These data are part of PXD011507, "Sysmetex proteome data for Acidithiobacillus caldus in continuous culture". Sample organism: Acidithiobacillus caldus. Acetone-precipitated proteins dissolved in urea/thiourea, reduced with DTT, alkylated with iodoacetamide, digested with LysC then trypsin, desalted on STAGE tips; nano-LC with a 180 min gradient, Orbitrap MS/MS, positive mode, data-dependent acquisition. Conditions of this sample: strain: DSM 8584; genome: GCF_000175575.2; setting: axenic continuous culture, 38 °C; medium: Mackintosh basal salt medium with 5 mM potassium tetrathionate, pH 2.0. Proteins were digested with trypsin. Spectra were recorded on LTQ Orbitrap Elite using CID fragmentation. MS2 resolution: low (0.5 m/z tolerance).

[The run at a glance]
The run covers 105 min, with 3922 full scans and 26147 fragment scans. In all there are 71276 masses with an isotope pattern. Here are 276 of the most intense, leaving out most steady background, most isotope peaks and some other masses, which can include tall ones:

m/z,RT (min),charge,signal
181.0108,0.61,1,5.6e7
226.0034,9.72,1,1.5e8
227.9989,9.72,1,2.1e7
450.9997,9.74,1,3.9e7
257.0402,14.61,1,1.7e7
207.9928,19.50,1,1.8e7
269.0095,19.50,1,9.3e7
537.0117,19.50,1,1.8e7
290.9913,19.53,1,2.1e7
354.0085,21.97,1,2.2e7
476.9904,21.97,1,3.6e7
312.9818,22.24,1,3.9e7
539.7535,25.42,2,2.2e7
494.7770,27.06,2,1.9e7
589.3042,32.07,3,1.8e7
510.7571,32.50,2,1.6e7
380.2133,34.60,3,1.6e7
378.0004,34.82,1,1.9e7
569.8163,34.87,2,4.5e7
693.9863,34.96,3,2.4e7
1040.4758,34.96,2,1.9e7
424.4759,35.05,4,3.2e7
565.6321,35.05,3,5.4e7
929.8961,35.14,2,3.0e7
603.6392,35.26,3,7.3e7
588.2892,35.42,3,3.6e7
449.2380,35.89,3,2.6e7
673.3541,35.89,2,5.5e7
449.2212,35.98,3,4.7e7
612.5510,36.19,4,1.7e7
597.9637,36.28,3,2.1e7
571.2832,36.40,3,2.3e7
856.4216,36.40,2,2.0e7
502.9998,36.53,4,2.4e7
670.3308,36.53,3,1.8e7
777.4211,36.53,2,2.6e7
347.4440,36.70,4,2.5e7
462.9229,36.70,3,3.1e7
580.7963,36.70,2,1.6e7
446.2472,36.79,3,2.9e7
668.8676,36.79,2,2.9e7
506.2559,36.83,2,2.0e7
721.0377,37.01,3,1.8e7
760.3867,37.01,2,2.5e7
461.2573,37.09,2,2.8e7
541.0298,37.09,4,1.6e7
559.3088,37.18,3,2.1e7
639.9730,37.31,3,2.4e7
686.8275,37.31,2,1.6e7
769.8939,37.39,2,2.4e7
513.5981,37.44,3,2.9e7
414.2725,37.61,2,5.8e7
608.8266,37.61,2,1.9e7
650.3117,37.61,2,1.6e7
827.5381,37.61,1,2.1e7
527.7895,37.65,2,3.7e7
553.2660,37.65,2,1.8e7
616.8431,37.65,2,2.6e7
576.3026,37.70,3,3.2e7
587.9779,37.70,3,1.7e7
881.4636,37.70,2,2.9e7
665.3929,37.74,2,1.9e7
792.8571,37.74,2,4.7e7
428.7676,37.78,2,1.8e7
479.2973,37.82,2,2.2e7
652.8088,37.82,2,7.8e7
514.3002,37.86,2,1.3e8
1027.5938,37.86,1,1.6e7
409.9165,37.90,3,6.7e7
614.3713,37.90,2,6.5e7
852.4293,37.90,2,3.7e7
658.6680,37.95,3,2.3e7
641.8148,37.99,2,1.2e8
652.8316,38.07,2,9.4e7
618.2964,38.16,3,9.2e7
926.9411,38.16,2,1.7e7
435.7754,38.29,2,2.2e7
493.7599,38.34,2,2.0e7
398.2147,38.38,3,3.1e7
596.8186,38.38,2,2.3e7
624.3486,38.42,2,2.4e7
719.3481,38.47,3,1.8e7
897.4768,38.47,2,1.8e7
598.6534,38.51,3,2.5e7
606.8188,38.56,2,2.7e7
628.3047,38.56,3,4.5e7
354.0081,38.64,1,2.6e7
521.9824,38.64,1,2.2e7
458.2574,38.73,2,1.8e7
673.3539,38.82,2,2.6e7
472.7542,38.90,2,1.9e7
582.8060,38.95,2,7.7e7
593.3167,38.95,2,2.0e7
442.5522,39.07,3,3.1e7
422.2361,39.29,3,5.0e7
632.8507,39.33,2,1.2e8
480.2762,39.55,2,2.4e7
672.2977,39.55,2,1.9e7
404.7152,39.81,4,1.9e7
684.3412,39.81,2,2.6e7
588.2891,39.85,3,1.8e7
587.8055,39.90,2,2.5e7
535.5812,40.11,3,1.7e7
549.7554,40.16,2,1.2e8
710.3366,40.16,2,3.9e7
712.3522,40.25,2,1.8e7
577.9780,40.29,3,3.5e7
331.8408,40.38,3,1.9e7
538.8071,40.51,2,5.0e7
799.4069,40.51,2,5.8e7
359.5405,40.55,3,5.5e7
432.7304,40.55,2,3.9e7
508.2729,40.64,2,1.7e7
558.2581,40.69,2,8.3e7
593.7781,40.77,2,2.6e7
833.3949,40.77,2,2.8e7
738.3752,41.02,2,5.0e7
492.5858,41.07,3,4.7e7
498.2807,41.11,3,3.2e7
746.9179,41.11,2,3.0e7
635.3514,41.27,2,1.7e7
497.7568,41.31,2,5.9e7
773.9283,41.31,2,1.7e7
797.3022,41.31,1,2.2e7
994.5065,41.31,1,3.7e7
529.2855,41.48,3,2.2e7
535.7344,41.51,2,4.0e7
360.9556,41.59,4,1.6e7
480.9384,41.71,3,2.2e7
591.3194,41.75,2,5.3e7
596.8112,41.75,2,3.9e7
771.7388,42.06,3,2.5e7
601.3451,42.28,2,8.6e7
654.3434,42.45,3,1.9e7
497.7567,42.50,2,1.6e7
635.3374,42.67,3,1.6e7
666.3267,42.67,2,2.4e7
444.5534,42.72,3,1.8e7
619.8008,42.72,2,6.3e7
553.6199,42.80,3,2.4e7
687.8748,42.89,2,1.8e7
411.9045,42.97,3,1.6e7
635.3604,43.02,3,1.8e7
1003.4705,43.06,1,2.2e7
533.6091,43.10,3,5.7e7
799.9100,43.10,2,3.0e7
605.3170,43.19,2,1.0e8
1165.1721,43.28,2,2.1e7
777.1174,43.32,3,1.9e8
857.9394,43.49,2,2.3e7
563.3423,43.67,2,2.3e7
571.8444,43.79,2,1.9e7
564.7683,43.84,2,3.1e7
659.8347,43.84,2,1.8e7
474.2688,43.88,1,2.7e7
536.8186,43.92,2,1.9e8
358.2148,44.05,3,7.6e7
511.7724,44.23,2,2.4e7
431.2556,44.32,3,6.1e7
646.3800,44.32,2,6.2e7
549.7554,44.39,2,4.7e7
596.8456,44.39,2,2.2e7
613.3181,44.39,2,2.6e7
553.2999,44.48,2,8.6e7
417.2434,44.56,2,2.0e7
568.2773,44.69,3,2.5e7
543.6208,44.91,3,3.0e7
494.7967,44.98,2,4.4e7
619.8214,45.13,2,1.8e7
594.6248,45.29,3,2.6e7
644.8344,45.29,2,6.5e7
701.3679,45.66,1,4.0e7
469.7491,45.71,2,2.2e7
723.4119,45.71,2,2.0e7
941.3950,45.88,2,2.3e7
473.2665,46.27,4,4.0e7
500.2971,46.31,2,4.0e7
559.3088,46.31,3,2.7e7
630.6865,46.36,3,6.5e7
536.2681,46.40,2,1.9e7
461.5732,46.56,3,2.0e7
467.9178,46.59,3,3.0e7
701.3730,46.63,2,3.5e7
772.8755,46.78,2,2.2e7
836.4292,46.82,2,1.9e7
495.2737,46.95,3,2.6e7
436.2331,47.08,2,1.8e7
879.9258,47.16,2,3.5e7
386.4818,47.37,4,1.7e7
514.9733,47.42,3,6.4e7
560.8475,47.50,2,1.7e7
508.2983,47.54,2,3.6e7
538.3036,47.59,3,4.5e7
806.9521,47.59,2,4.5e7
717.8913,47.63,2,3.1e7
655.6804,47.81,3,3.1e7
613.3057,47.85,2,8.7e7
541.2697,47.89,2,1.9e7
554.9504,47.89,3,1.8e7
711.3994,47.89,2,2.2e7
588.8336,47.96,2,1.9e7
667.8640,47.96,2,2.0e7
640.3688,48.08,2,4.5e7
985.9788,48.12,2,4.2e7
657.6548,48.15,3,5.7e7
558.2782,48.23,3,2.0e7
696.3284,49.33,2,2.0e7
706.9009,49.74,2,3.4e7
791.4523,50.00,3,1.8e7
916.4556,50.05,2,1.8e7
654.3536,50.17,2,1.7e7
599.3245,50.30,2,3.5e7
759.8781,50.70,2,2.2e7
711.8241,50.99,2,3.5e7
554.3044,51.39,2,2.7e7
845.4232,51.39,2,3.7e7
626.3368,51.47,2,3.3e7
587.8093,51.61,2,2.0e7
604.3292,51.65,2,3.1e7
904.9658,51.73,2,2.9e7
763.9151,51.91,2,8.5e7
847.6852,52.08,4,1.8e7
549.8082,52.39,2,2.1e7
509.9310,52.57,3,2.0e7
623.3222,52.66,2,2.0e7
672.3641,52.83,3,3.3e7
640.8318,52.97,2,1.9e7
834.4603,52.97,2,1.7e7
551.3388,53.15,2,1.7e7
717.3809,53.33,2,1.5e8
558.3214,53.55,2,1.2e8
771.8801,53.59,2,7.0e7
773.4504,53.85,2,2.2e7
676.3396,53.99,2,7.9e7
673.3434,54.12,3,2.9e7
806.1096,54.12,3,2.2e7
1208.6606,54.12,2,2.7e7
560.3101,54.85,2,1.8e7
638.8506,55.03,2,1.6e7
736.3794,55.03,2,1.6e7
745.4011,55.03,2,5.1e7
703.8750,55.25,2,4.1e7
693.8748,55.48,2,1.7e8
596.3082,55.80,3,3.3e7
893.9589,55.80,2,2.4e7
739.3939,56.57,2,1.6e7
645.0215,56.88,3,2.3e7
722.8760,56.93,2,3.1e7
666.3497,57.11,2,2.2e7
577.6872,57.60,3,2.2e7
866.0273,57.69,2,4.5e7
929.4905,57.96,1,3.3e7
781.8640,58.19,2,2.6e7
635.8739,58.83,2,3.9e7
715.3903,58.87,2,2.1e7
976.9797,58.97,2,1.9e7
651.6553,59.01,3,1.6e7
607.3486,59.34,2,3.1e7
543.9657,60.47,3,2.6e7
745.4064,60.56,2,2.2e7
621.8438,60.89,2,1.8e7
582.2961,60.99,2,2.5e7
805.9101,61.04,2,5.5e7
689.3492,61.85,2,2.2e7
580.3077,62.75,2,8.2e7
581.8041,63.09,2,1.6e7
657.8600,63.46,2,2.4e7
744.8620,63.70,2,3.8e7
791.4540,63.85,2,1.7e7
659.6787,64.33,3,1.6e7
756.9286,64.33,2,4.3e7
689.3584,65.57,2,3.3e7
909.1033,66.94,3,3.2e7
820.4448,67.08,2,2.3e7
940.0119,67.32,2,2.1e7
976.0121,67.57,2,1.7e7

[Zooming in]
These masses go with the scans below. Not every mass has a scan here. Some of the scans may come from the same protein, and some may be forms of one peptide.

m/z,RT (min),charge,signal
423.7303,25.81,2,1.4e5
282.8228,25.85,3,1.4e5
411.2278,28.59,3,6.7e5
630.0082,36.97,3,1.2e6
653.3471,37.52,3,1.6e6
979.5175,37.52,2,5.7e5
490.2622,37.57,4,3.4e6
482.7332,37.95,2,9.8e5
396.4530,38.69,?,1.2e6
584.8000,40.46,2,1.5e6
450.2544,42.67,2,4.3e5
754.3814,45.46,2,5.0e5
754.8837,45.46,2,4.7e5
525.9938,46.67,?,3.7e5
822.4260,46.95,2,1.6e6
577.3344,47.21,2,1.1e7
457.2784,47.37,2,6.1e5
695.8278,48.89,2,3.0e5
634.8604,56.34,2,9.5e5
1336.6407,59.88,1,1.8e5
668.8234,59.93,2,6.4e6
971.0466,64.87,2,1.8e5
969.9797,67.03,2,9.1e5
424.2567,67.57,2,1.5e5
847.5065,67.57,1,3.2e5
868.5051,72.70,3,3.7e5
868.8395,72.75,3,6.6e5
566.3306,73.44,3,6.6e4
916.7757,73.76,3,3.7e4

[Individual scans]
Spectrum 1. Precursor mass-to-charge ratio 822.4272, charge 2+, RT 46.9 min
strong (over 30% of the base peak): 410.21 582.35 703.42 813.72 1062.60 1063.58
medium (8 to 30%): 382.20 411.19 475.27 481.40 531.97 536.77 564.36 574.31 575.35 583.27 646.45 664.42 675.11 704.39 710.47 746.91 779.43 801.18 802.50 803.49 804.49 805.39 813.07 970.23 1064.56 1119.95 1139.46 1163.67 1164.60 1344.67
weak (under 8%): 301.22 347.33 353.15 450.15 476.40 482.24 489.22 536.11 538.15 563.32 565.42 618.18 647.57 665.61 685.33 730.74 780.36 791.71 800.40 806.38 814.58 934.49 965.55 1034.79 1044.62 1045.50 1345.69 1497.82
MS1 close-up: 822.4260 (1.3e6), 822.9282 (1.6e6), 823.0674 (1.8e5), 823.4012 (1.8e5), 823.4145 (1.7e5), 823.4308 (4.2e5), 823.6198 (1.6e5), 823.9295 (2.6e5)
ID: [Gln->pyro-Glu]-QLAGGATPYVEVGRDK (very strong)
Source protein: DNA-directed RNA polymerase subunit omega (rpoZ, A0A1E7YNV3)
Interpreted peaks: 353.15 -> b4, 382.20 -> a5, 410.21 -> b5, 411.19 -> b5 13C, 475.27 -> y4, 476.40 -> y4 13C, 481.40 -> b6, 482.24 -> b6 13C, 531.97 -> y9++, 564.36 -> b7-H2O, 574.31 -> y5, 575.35 -> y5 13C, 582.35 -> b7, 583.27 -> b7 13C, 646.45 -> y12++, 675.11 -> y13++, 685.33 -> y6-H2O, 703.42 -> y6, 704.39 -> y6 13C, 710.47 -> y14++, 802.50 -> y7, 803.49 -> y7 13C, 813.72 -> precursor-H2O++, 965.55 -> y8, 1044.62 -> y9-H2O, 1045.50 -> y9-NH3, 1062.60 -> y9, 1063.58 -> y9 13C, 1163.67 -> y10, 1164.60 -> y10 13C, 1497.82 -> b15

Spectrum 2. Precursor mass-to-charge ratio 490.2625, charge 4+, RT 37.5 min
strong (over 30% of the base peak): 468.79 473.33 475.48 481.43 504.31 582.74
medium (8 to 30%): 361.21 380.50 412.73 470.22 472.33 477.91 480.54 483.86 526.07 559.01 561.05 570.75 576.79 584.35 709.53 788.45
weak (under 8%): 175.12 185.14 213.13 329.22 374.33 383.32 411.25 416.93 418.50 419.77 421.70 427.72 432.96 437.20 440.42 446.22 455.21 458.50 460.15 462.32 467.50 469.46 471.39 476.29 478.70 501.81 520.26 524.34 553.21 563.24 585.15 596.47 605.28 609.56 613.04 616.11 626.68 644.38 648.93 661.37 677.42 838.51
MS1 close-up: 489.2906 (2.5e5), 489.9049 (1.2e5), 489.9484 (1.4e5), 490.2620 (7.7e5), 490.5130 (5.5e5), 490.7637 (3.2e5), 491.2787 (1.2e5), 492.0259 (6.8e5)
ID: IVAVGTPEAIAGNAHSHTGR (very strong)
Source protein: UvrABC system protein A (uvrA, A0A1E7YTT1)
Interpreted peaks: 175.12 -> y1, 185.14 -> a2, 213.13 -> b2, 468.79 -> y9++, 470.22 -> y4, 471.39 -> y4 13C, 473.33 -> y14+++, 504.31 -> y10++, 526.07 -> y16+++, 559.01 -> y17+++, 561.05 -> y11++, 576.79 -> y18-H2O+++ or b18+++, 582.74 -> y18+++, 596.47 -> y12++, 709.53 -> y14++, 788.45 -> y16++, 838.51 -> b9

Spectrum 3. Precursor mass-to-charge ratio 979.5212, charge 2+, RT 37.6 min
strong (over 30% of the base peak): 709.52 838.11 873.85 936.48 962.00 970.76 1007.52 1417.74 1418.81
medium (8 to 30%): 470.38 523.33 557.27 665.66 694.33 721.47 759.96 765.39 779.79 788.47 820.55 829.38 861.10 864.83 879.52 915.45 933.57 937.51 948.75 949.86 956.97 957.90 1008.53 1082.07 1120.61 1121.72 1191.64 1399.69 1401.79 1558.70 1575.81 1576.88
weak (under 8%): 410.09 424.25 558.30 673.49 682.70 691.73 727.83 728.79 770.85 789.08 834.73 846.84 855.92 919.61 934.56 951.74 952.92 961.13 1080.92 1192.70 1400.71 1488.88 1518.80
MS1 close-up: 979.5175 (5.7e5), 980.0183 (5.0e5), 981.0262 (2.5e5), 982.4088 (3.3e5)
Same neutral mass as scan 2, in a different charge state and at about the same time. Recurring here: scan 2's y4, y14++ and y16++.
ID: IVAVGTPEAIAGNAHSHTGR (very strong)
Source protein: UvrABC system protein A (uvrA, A0A1E7YTT1)
Interpreted peaks: 470.38 -> y4, 523.33 -> b6-H2O, 557.27 -> y5, 558.30 -> y5 13C, 694.33 -> y6, 709.52 -> y14++, 759.96 -> y15++, 765.39 -> y7, 788.47 -> y16++, 820.55 -> b9-H2O, 838.11 -> y17++, 873.85 -> y18++, 879.52 -> y8, 933.57 -> b10-H2O, 936.48 -> y9, 937.51 -> y9 13C, 951.74 -> b10, 970.76 -> precursor-H2O++, 1007.52 -> y10, 1008.53 -> y10 13C, 1120.61 -> y11, 1121.72 -> y11 13C, 1191.64 -> y12, 1192.70 -> y12 13C, 1399.69 -> y14-H2O, 1401.79 -> b15, 1417.74 -> y14, 1418.81 -> y14 13C, 1488.88 -> b16, 1518.80 -> y15, 1558.70 -> y16-NH3, 1575.81 -> y16, 1576.88 -> y16 13C

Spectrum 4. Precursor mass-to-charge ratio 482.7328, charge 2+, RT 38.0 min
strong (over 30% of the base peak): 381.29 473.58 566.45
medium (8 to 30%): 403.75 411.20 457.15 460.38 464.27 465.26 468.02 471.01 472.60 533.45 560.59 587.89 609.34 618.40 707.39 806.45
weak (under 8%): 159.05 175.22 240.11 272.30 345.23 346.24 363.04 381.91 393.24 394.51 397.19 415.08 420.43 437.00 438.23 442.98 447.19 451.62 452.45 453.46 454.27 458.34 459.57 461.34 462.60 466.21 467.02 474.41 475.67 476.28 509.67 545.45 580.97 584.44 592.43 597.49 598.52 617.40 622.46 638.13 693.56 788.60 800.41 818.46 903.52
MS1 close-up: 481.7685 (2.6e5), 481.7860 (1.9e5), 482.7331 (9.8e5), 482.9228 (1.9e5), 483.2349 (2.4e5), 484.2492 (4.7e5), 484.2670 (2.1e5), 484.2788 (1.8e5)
ID: ASVDQWMK (very strong)
Source protein: SCP-2 sterol transfer family protein (BAE27_11740, A0A1E7YL03)
Interpreted peaks: 240.11 -> b3-H2O, 403.75 -> y6++, 464.27 -> y3, 473.58 -> precursor-H2O++, 592.43 -> y4, 707.39 -> y5, 800.41 -> b7-H2O, 806.45 -> y6, 818.46 -> b7

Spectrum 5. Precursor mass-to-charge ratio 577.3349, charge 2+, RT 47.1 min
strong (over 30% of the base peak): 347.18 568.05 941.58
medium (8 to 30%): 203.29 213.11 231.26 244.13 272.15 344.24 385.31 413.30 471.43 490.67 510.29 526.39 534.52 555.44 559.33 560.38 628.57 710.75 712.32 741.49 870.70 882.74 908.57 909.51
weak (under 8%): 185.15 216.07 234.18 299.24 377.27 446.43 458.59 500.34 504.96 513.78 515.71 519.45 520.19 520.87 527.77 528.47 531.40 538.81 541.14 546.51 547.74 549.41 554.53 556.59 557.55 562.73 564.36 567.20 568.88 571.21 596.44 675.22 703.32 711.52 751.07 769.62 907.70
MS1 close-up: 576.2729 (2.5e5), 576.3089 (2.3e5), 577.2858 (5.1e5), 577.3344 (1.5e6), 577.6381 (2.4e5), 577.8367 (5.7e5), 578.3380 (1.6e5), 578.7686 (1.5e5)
ID: LAEVEGIGPIR (weak)
Source protein: ATP-dependent RecD2 DNA helicase (recD2, A0A1E7YNM3), if the peptide is right
Interpreted peaks: 185.15 -> b2, 385.31 -> y3, 413.30 -> b4, 520.87 -> y10++, 555.44 -> y5, 556.59 -> y5 13C, 568.05 -> precursor-H2O++, 712.32 -> b7, 741.49 -> y7

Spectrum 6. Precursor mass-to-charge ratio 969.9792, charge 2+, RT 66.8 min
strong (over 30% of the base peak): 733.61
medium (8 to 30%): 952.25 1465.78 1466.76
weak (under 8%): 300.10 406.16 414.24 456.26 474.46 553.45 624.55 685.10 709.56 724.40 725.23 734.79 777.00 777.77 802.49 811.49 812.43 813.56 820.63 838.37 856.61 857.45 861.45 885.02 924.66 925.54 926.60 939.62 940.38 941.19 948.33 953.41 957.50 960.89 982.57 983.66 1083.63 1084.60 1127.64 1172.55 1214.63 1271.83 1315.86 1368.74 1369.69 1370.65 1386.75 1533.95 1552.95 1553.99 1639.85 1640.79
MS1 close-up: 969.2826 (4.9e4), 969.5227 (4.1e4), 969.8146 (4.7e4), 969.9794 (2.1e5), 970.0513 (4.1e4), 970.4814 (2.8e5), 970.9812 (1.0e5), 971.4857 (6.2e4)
ID: WISSPPGMTGLGMAFTTGK (very strong)
Source protein: SCP-2 sterol transfer family protein (BAE27_11740, A0A1E7YL03)
Interpreted peaks: 624.55 -> y6, 685.10 -> y14++, 724.40 -> y15-H2O++, 733.61 -> y15++, 777.00 -> y16++, 812.43 -> y8, 813.56 -> y8 13C, 820.63 -> y17++, 856.61 -> b8, 857.45 -> b8 13C, 957.50 -> b9, 960.89 -> precursor-H2O++, 982.57 -> y10, 983.66 -> y10 13C, 1083.63 -> y11, 1084.60 -> y11 13C, 1127.64 -> b11, 1386.75 -> b14, 1465.78 -> y15, 1466.76 -> y15 13C, 1552.95 -> y16, 1553.99 -> y16 13C, 1639.85 -> y17, 1640.79 -> y17 13C

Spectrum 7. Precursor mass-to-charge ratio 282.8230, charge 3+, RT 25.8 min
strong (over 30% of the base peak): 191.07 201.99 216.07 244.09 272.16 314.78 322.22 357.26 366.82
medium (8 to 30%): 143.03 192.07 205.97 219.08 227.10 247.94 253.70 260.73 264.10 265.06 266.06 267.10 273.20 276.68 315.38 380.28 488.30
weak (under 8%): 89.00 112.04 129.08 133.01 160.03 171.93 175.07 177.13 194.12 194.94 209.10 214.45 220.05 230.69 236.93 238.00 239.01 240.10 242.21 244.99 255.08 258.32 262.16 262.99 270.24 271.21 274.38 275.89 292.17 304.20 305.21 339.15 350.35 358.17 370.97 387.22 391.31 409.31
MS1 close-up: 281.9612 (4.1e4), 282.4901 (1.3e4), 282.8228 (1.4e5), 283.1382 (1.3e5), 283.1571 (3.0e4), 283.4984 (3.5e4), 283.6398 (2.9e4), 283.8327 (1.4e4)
ID: SMLKDPR (strong)
Source protein: SCP-2 sterol transfer family protein (BAE27_11740, A0A1E7YL03)
Interpreted peaks: 175.07 -> y1, 191.07 -> a2, 219.08 -> b2, 272.16 -> y2, 314.78 -> y5++, 380.28 -> y6++, 387.22 -> y3

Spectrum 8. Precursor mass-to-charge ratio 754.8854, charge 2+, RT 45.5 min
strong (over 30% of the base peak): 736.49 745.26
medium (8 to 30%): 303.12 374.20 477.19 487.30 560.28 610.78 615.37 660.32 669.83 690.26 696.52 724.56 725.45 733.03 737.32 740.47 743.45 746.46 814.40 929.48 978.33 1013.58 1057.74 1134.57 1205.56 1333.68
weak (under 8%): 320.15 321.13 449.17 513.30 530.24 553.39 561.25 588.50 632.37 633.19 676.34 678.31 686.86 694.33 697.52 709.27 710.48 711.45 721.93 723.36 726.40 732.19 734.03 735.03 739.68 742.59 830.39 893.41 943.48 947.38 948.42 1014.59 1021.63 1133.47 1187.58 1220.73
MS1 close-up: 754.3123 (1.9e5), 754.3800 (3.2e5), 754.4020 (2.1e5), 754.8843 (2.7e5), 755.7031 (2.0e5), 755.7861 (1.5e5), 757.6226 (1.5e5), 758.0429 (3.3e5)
ID: STVYQDAQQLAGAR via the M+1 peak (very strong)
Source protein: Protein CyaE (BAE27_13635, A0A1E7YJJ3)
Interpreted peaks: 303.12 -> y3, 374.20 -> y4, 487.30 -> y5, 610.78 -> y11++, 615.37 -> y6, 660.32 -> y12++, 676.34 -> b6-H2O, 694.33 -> b6, 743.45 -> y7, 745.26 -> precursor-H2O++, 814.40 -> y8, 893.41 -> b8, 929.48 -> y9, 1057.74 -> y10, 1134.57 -> b10, 1187.58 -> b11-H2O, 1205.56 -> b11, 1220.73 -> y11, 1333.68 -> b13

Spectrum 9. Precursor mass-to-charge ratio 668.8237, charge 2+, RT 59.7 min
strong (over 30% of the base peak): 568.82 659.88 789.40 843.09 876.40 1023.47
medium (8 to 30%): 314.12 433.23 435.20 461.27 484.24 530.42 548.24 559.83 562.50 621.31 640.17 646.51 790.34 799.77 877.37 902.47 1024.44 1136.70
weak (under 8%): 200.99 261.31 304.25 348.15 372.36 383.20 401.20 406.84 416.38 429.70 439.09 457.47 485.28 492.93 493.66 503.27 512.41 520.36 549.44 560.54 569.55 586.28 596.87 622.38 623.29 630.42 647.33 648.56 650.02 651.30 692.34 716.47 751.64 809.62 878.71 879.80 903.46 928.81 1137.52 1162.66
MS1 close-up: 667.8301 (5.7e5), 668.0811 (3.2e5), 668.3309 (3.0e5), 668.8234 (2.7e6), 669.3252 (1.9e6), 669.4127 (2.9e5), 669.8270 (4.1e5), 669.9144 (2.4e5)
ID: AELFSPAWMER (very strong)
Source protein: SCP-2 sterol transfer family protein (BAE27_11740, A0A1E7YL03)
Interpreted peaks: 200.99 -> b2, 304.25 -> y2, 314.12 -> b3, 433.23 -> a4, 435.20 -> y3, 461.27 -> b4, 512.41 -> y8++, 548.24 -> b5, 549.44 -> b5 13C, 559.83 -> y9-H2O++, 568.82 -> y9++, 621.31 -> y4, 622.38 -> y4 13C, 659.88 -> precursor-H2O++, 692.34 -> y5, 716.47 -> b7, 789.40 -> y6, 790.34 -> y6 13C, 876.40 -> y7, 877.37 -> y7 13C, 902.47 -> b8, 903.46 -> b8 13C, 1023.47 -> y8, 1024.44 -> y8 13C, 1136.70 -> y9, 1137.52 -> y9 13C, 1162.66 -> b10

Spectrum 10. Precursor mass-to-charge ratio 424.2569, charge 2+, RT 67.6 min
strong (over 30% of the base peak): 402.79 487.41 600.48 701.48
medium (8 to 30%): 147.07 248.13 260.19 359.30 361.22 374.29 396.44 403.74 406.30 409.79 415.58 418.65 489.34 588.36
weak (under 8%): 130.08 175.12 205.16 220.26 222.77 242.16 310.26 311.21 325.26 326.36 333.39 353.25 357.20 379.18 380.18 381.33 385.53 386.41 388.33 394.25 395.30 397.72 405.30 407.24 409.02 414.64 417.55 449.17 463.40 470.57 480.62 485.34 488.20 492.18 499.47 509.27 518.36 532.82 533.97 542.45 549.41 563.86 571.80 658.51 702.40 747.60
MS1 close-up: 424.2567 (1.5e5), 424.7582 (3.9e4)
ID: [Carbamyl]-GFLQVLK (strong)
Source protein: SCP-2 sterol transfer family protein (BAE27_11740, A0A1E7YL03)
Interpreted peaks: 130.08 -> y1-NH3, 147.07 -> y1, 248.13 -> b2, 260.19 -> y2, 359.30 -> y3, 361.22 -> b3, 374.29 -> y6++, 415.58 -> precursor-H2O++, 487.41 -> y4, 489.34 -> b4, 588.36 -> b5, 600.48 -> y5, 701.48 -> b6, 702.40 -> b6 13C, 747.60 -> y6

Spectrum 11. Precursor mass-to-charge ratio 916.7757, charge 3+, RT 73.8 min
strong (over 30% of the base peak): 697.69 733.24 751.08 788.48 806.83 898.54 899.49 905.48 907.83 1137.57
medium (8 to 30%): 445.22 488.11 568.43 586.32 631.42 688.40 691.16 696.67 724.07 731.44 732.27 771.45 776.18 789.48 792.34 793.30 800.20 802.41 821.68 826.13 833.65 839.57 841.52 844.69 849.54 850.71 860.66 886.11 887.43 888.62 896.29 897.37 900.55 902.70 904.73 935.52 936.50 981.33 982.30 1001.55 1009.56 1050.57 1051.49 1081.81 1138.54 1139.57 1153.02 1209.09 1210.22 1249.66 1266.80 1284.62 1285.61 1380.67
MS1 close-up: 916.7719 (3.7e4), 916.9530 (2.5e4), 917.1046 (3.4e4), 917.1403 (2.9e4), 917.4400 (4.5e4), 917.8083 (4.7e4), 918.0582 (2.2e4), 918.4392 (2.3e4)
ID: not identified

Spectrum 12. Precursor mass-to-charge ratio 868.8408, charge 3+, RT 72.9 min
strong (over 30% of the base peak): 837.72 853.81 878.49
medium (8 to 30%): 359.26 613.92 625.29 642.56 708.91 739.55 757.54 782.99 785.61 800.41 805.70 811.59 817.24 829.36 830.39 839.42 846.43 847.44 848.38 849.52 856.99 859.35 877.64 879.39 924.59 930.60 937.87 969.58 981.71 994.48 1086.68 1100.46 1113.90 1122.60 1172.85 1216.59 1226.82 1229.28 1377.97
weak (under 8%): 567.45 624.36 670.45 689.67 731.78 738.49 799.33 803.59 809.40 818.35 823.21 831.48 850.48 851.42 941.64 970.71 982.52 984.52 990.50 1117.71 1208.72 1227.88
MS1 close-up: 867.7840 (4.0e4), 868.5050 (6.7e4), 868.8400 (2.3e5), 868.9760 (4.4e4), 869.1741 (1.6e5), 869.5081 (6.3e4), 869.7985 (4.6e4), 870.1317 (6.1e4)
ID: AVAVKPEVILLDEPTSALDPIATLK via the M+1 peak (strong)
Source protein: Phosphate ABC transporter ATP-binding protein (BAE27_13550, A0A1E7Z0M7)
Interpreted peaks: 567.45 -> b11++, 613.92 -> y12++, 624.36 -> y6-H2O, 625.29 -> b12++, 642.56 -> y6, 689.67 -> b13++, 739.55 -> y7-H2O, 757.54 -> y7, 823.21 -> b16-H2O++, 941.64 -> y9, 981.71 -> b19++, 1086.68 -> b21++, 1122.60 -> b22++, 1172.85 -> b23++ or y22-H2O++, 1226.82 -> y12, 1227.88 -> y12 13C, 1229.28 -> b24++, 1377.97 -> b13

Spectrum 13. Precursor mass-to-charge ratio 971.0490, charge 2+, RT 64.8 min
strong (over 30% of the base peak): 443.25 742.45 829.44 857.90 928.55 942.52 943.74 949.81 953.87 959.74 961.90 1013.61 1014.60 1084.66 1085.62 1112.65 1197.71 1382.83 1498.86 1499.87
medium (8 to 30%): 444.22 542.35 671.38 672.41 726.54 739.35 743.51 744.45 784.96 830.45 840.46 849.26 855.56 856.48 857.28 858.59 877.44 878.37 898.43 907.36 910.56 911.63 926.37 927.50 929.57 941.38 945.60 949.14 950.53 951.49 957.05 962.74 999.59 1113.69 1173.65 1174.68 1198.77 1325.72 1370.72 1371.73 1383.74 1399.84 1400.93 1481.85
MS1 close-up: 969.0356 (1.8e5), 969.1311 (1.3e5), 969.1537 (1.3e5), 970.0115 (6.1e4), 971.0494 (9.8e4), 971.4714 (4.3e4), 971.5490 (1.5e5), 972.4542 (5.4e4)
ID: ILFGQGQIAALSAEVPAGAK (very strong)
Source protein: Aldehyde reductase (BAE27_03535, A0A1E7YQ34)
Interpreted peaks: 443.25 -> y5, 444.22 -> y5 13C, 542.35 -> y6 or b5-NH3, 671.38 -> y7, 672.41 -> y7 13C, 742.45 -> y8, 743.51 -> y8 13C, 744.45 -> b7, 829.44 -> y9, 830.45 -> y9 13C, 840.46 -> b8-NH3, 857.90 -> y18++, 910.56 -> b9-H2O, 911.63 -> b9-NH3, 928.55 -> b9, 929.57 -> b9 13C, 942.52 -> y10, 961.90 -> precursor-H2O++, 999.59 -> b10, 1013.61 -> y11, 1014.60 -> y11 13C, 1084.66 -> y12, 1085.62 -> y12 13C, 1112.65 -> b11, 1113.69 -> b11 13C, 1197.71 -> y13, 1198.77 -> y13 13C, 1325.72 -> y14, 1382.83 -> y15, 1383.74 -> y15 13C, 1399.84 -> b14, 1400.93 -> b14 13C, 1481.85 -> b15-NH3, 1498.86 -> b15, 1499.87 -> b15 13C

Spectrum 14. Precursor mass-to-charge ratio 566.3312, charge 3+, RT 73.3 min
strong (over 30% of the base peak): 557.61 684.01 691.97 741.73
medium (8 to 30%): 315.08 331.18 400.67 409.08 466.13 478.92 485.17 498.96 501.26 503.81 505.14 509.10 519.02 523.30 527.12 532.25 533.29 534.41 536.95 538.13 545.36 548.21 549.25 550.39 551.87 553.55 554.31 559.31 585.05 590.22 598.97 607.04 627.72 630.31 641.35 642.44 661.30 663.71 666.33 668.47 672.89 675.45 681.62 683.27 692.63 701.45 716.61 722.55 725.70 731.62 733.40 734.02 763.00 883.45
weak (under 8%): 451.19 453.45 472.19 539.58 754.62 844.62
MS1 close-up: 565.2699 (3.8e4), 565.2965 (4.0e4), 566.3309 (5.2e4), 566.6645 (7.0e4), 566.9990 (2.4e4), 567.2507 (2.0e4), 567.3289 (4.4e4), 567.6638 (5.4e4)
ID: NTVVALREIAEGLVGR (very strong)
Source protein: DNA-directed RNA polymerase subunit omega (rpoZ, A0A1E7YNV3)
Interpreted peaks: 315.08 -> b3, 331.18 -> y3, 472.19 -> y9++, 485.17 -> b5, 498.96 -> b9++, 501.26 -> y5, 534.41 -> b10++, 598.97 -> b11++, 607.04 -> y11++, 630.31 -> y6, 642.44 -> y12++, 684.01 -> b13++, 691.97 -> y13++, 701.45 -> y7, 733.40 -> b14++, 741.73 -> y14++, 883.45 -> b8

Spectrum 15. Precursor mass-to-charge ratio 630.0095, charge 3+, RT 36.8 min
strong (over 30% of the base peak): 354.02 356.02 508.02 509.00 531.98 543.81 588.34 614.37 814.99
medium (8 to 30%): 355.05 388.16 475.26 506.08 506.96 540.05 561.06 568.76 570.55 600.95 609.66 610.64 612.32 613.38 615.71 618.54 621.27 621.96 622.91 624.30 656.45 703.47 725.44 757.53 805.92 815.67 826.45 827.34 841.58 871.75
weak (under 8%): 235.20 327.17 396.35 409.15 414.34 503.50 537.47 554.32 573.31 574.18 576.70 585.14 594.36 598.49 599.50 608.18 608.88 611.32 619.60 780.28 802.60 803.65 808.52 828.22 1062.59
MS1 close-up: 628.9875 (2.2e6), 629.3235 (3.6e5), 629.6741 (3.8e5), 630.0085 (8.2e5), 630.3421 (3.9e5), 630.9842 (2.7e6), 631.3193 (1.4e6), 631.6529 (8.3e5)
Against scan 1, this peptide measures about 244.17 Da heavier. Shared peaks include that scan's y4, y5, y6, y7, y9 and y9++. Shifted by that mass: that scan's b6 to 725.44 (b8 here), b7 to 826.45 (b9 here).
ID: ARQLAGGATPYVEVGRDK (very strong)
Source protein: DNA-directed RNA polymerase subunit omega (rpoZ, A0A1E7YNV3)
Interpreted peaks: 235.20 -> b4++, 356.02 -> b3, 475.26 -> y4, 531.98 -> y9++, 543.81 -> b11++, 573.31 -> y10-H2O++, 574.18 -> y5, 608.88 -> y11-H2O++, 624.30 -> precursor-H2O+++, 703.47 -> y6, 725.44 -> b8, 802.60 -> y7, 808.52 -> b9-H2O, 826.45 -> b9, 827.34 -> b9 13C, 871.75 -> b17++, 1062.59 -> y9

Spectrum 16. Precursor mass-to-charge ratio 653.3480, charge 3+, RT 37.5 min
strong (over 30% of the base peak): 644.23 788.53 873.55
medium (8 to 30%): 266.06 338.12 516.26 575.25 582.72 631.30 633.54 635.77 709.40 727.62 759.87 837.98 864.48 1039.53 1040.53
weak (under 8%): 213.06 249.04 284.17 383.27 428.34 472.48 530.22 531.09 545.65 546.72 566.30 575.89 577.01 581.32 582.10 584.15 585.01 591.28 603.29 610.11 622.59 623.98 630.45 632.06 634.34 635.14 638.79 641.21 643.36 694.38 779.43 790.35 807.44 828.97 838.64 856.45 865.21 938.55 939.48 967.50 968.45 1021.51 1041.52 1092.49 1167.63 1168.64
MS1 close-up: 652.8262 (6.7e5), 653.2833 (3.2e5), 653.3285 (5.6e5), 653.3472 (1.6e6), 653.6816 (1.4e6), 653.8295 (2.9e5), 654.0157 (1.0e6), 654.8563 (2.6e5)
Same neutral mass as scan 2, in a different charge state and at about the same time. Recurring here: that scan's b2, y14++, y16++ and y18+++.
ID: IVAVGTPEAIAGNAHSHTGR (strong)
Source protein: UvrABC system protein A (uvrA, A0A1E7YTT1)
Interpreted peaks: 213.06 -> b2, 266.06 -> b3-H2O, 284.17 -> b3, 383.27 -> b4, 582.72 -> y18+++, 694.38 -> y6, 709.40 -> y14++, 759.87 -> y15++, 788.53 -> y16++, 837.98 -> y17++, 873.55 -> y18++

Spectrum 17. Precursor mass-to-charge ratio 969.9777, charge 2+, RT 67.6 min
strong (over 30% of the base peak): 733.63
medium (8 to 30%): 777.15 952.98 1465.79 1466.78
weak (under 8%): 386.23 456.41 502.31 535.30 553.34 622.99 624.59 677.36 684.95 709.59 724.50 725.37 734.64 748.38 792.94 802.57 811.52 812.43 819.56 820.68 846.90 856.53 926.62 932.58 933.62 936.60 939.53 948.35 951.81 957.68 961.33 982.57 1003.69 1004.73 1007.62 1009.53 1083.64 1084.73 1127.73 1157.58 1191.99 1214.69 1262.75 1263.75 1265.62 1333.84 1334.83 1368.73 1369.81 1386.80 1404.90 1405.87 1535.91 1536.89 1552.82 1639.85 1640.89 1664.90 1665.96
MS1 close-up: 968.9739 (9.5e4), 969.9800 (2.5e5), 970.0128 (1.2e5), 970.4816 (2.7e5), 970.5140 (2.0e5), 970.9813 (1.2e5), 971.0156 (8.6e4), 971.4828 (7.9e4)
Same precursor as scan 6. The peaks in common include scan 6's y8, y10, y11, y15, y15++, y16++, y17 and y17++.
ID: WISSPPGMTGLGMAFTTGK (very strong)
Source protein: SCP-2 sterol transfer family protein (BAE27_11740, A0A1E7YL03)
Interpreted peaks: 535.30 -> y5-H2O, 733.63 -> y15++, 777.15 -> y16++, 812.43 -> y8, 820.68 -> y17++, 856.53 -> b8, 939.53 -> b9-H2O, 982.57 -> y10, 1083.64 -> y11, 1084.73 -> y11 13C, 1127.73 -> b11, 1386.80 -> b14, 1465.79 -> y15, 1466.78 -> y15 13C, 1639.85 -> y17, 1640.89 -> y17 13C

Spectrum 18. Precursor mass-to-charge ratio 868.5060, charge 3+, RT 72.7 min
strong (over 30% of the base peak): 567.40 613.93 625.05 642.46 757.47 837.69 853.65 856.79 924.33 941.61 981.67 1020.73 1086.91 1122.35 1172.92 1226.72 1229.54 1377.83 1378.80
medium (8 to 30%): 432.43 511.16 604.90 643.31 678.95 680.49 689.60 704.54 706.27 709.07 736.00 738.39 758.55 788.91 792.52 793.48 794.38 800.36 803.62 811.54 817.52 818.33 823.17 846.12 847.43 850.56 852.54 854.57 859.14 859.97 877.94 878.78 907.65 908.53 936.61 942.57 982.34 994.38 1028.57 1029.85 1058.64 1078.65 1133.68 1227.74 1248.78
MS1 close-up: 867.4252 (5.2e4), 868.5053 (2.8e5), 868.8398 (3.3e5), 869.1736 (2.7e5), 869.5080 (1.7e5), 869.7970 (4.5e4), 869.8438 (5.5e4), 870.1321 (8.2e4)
ID: AVAVKPEVILLDEPTSALDPIATLK (very strong)
Source protein: Phosphate ABC transporter ATP-binding protein (BAE27_13550, A0A1E7Z0M7)
Interpreted peaks: 432.43 -> y4, 511.16 -> b10++, 567.40 -> b11++, 604.90 -> y12-H2O++, 613.93 -> y12++, 625.05 -> b12++, 642.46 -> y6, 643.31 -> y6 13C, 680.49 -> b13-H2O++, 689.60 -> b13++, 736.00 -> y14++, 757.47 -> y7, 758.55 -> y7 13C, 792.52 -> y15++, 794.38 -> b8, 823.17 -> b16-H2O++, 852.54 -> y8-H2O, 907.65 -> b9, 908.53 -> b9 13C, 924.33 -> b18++, 941.61 -> y9, 942.57 -> y9 13C, 981.67 -> b19++, 1020.73 -> b10, 1028.57 -> y10, 1086.91 -> b21++, 1122.35 -> b22++, 1133.68 -> b11, 1172.92 -> b23++, 1226.72 -> y12, 1227.74 -> y12 13C, 1229.54 -> b24++, 1248.78 -> b12, 1377.83 -> b13, 1378.80 -> b13 13C

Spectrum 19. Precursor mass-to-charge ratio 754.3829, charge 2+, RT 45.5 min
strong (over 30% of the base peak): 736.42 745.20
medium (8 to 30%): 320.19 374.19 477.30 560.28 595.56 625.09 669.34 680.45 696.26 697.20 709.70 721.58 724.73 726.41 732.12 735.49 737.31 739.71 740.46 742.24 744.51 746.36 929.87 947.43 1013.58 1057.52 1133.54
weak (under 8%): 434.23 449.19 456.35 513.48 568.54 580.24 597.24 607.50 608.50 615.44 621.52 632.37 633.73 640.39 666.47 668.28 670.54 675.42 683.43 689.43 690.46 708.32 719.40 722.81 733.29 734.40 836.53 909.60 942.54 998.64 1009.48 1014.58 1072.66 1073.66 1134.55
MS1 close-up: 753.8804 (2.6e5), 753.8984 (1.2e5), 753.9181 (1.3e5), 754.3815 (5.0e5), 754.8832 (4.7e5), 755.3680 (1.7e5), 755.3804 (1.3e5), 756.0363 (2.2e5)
ID: STVYQDAQQLAGAR (weak)
Source protein: Protein CyaE (BAE27_13635, A0A1E7YJJ3), if the peptide is right
Interpreted peaks: 374.19 -> y4, 615.44 -> y6, 726.41 -> y7-NH3, 745.20 -> precursor-H2O++, 1057.52 -> y10

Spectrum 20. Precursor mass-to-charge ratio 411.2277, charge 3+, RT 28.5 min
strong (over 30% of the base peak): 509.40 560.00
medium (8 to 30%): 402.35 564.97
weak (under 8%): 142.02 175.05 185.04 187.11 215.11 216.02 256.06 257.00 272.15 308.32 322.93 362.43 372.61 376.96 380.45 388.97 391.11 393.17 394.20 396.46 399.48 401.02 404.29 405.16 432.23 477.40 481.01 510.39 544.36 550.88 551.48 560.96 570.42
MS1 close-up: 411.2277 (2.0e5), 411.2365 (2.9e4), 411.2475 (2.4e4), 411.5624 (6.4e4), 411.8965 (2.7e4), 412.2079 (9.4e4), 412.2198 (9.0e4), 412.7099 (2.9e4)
ID: unidentified

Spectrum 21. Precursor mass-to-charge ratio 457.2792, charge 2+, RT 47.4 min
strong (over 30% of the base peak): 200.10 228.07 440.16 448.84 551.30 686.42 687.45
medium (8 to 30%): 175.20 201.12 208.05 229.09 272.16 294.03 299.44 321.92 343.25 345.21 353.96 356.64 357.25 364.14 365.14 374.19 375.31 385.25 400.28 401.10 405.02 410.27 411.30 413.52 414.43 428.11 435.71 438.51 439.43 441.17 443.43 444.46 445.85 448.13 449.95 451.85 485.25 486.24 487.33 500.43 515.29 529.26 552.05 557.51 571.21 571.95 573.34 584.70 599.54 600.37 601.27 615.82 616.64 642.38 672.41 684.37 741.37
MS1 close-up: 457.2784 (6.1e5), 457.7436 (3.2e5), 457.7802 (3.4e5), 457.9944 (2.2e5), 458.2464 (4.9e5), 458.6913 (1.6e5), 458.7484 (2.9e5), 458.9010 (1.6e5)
ID: NISLTLPR (strong)
Source protein: UvrABC system protein A (uvrA, A0A1E7YTT1)
Interpreted peaks: 175.20 -> y1, 200.10 -> a2, 228.07 -> b2, 272.16 -> y2, 385.25 -> y3, 410.27 -> b4-H2O, 428.11 -> b4, 486.24 -> y4, 529.26 -> b5, 599.54 -> y5, 642.38 -> b6, 686.42 -> y6

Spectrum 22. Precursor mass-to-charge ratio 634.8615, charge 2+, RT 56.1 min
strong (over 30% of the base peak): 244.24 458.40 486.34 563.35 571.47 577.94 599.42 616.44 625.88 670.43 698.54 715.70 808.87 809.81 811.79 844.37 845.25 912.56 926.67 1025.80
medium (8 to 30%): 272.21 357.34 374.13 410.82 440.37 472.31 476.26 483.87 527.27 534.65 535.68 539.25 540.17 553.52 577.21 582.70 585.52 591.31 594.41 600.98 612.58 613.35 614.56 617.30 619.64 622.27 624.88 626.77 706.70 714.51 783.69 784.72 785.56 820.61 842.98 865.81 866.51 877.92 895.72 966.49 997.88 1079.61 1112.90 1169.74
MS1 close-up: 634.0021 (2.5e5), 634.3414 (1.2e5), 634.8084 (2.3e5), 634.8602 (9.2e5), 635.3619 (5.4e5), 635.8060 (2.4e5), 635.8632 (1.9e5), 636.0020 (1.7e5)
ID: VGDADLVIEIPK (very strong)
Source protein: 2Fe-2S ferredoxin (BAE27_13575, A0A1E7Z0S4)
Interpreted peaks: 244.24 -> y2 or a3, 272.21 -> b3, 357.34 -> y3, 458.40 -> b5, 486.34 -> y4, 571.47 -> b6, 585.52 -> y11++, 599.42 -> y5, 625.88 -> precursor-H2O++, 670.43 -> b7, 698.54 -> y6, 811.79 -> y7, 912.56 -> b9, 926.67 -> y8, 1169.74 -> y11

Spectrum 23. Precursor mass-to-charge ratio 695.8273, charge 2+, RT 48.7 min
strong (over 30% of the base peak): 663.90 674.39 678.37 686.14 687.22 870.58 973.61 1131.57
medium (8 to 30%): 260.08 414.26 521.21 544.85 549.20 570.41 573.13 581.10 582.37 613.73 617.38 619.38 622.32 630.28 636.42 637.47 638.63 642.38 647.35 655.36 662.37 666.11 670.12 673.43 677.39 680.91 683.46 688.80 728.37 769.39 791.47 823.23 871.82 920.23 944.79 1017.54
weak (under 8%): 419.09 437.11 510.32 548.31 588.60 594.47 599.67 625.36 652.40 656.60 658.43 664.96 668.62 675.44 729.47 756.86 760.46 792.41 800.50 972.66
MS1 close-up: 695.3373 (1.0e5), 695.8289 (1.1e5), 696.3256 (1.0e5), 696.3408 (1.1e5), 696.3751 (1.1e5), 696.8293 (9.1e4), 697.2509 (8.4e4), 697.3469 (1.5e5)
ID: MQNFTFYNPTK (very strong)
Source protein: Aldehyde reductase (BAE27_03535, A0A1E7YQ34)
Interpreted peaks: 260.08 -> b2, 521.21 -> b4, 622.32 -> y5 or b5, 630.28 -> y10++, 769.39 -> y6 or b6, 870.58 -> y7, 1017.54 -> y8, 1131.57 -> y9

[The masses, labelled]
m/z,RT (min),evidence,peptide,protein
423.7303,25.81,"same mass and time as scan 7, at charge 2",SMLKDPR,SCP-2 sterol transfer family protein (A0A1E7YL03)
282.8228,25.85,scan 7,SMLKDPR,SCP-2 sterol transfer family protein (A0A1E7YL03)
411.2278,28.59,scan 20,unknown,-
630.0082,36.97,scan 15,ARQLAGGATPYVEVGRDK,rpoZ
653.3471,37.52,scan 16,IVAVGTPEAIAGNAHSHTGR,uvrA
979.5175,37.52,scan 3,IVAVGTPEAIAGNAHSHTGR,uvrA
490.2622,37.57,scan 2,IVAVGTPEAIAGNAHSHTGR,uvrA
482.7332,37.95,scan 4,ASVDQWMK,SCP-2 sterol transfer family protein (A0A1E7YL03)
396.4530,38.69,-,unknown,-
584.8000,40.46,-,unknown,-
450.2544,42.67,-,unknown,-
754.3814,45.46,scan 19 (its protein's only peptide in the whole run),STVYQDAQQLAGAR (uncertain),"Protein CyaE (A0A1E7YJJ3), if the peptide is right (rests on one peptide)"
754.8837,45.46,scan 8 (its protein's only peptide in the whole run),STVYQDAQQLAGAR via the M+1 peak,Protein CyaE (A0A1E7YJJ3) (rests on one peptide)
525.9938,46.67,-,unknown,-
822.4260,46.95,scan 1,[Gln->pyro-Glu]-QLAGGATPYVEVGRDK,rpoZ
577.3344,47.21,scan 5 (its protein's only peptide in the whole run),LAEVEGIGPIR (uncertain),"recD2, if the peptide is right (rests on one peptide)"
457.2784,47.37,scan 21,NISLTLPR,uvrA
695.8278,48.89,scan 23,MQNFTFYNPTK,Aldehyde reductase (A0A1E7YQ34)
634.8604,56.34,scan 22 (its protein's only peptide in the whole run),VGDADLVIEIPK,2Fe-2S ferredoxin (A0A1E7Z0S4) (rests on one peptide)
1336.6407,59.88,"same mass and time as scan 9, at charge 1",AELFSPAWMER,SCP-2 sterol transfer family protein (A0A1E7YL03)
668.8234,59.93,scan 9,AELFSPAWMER,SCP-2 sterol transfer family protein (A0A1E7YL03)
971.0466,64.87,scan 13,ILFGQGQIAALSAEVPAGAK,Aldehyde reductase (A0A1E7YQ34)
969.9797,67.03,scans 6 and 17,WISSPPGMTGLGMAFTTGK,SCP-2 sterol transfer family protein (A0A1E7YL03)
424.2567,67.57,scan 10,[Carbamyl]-GFLQVLK,SCP-2 sterol transfer family protein (A0A1E7YL03)
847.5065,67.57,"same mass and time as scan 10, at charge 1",[Carbamyl]-GFLQVLK,SCP-2 sterol transfer family protein (A0A1E7YL03)
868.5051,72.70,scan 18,AVAVKPEVILLDEPTSALDPIATLK,Phosphate ABC transporter ATP-binding protein (A0A1E7Z0M7)
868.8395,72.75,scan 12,AVAVKPEVILLDEPTSALDPIATLK via the M+1 peak,Phosphate ABC transporter ATP-binding protein (A0A1E7Z0M7)
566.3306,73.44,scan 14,NTVVALREIAEGLVGR,rpoZ
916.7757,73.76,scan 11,unknown,-

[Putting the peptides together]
- Scans 1, 14 and 15: 3 peptides of DNA-directed RNA polymerase subunit omega (rpoZ, A0A1E7YNV3). These scans cover residues 27-60 of its 91 residues.
- Scans 2, 3, 16 and 21: 2 peptides of UvrABC system protein A (uvrA, A0A1E7YTT1). These scans cover residues 16-23 and 907-926 of its 938 residues.
- Scans 4, 6, 7, 9, 10 and 17: 5 peptides of SCP-2 sterol transfer family protein (BAE27_11740, A0A1E7YL03). These scans cover residues 2-12, 48-54, 74-100 and 110-116 of its 131 residues.
- Scans 13 and 23: 2 peptides of Aldehyde reductase (BAE27_03535, A0A1E7YQ34). These scans cover residues 1-31 of its 383 residues.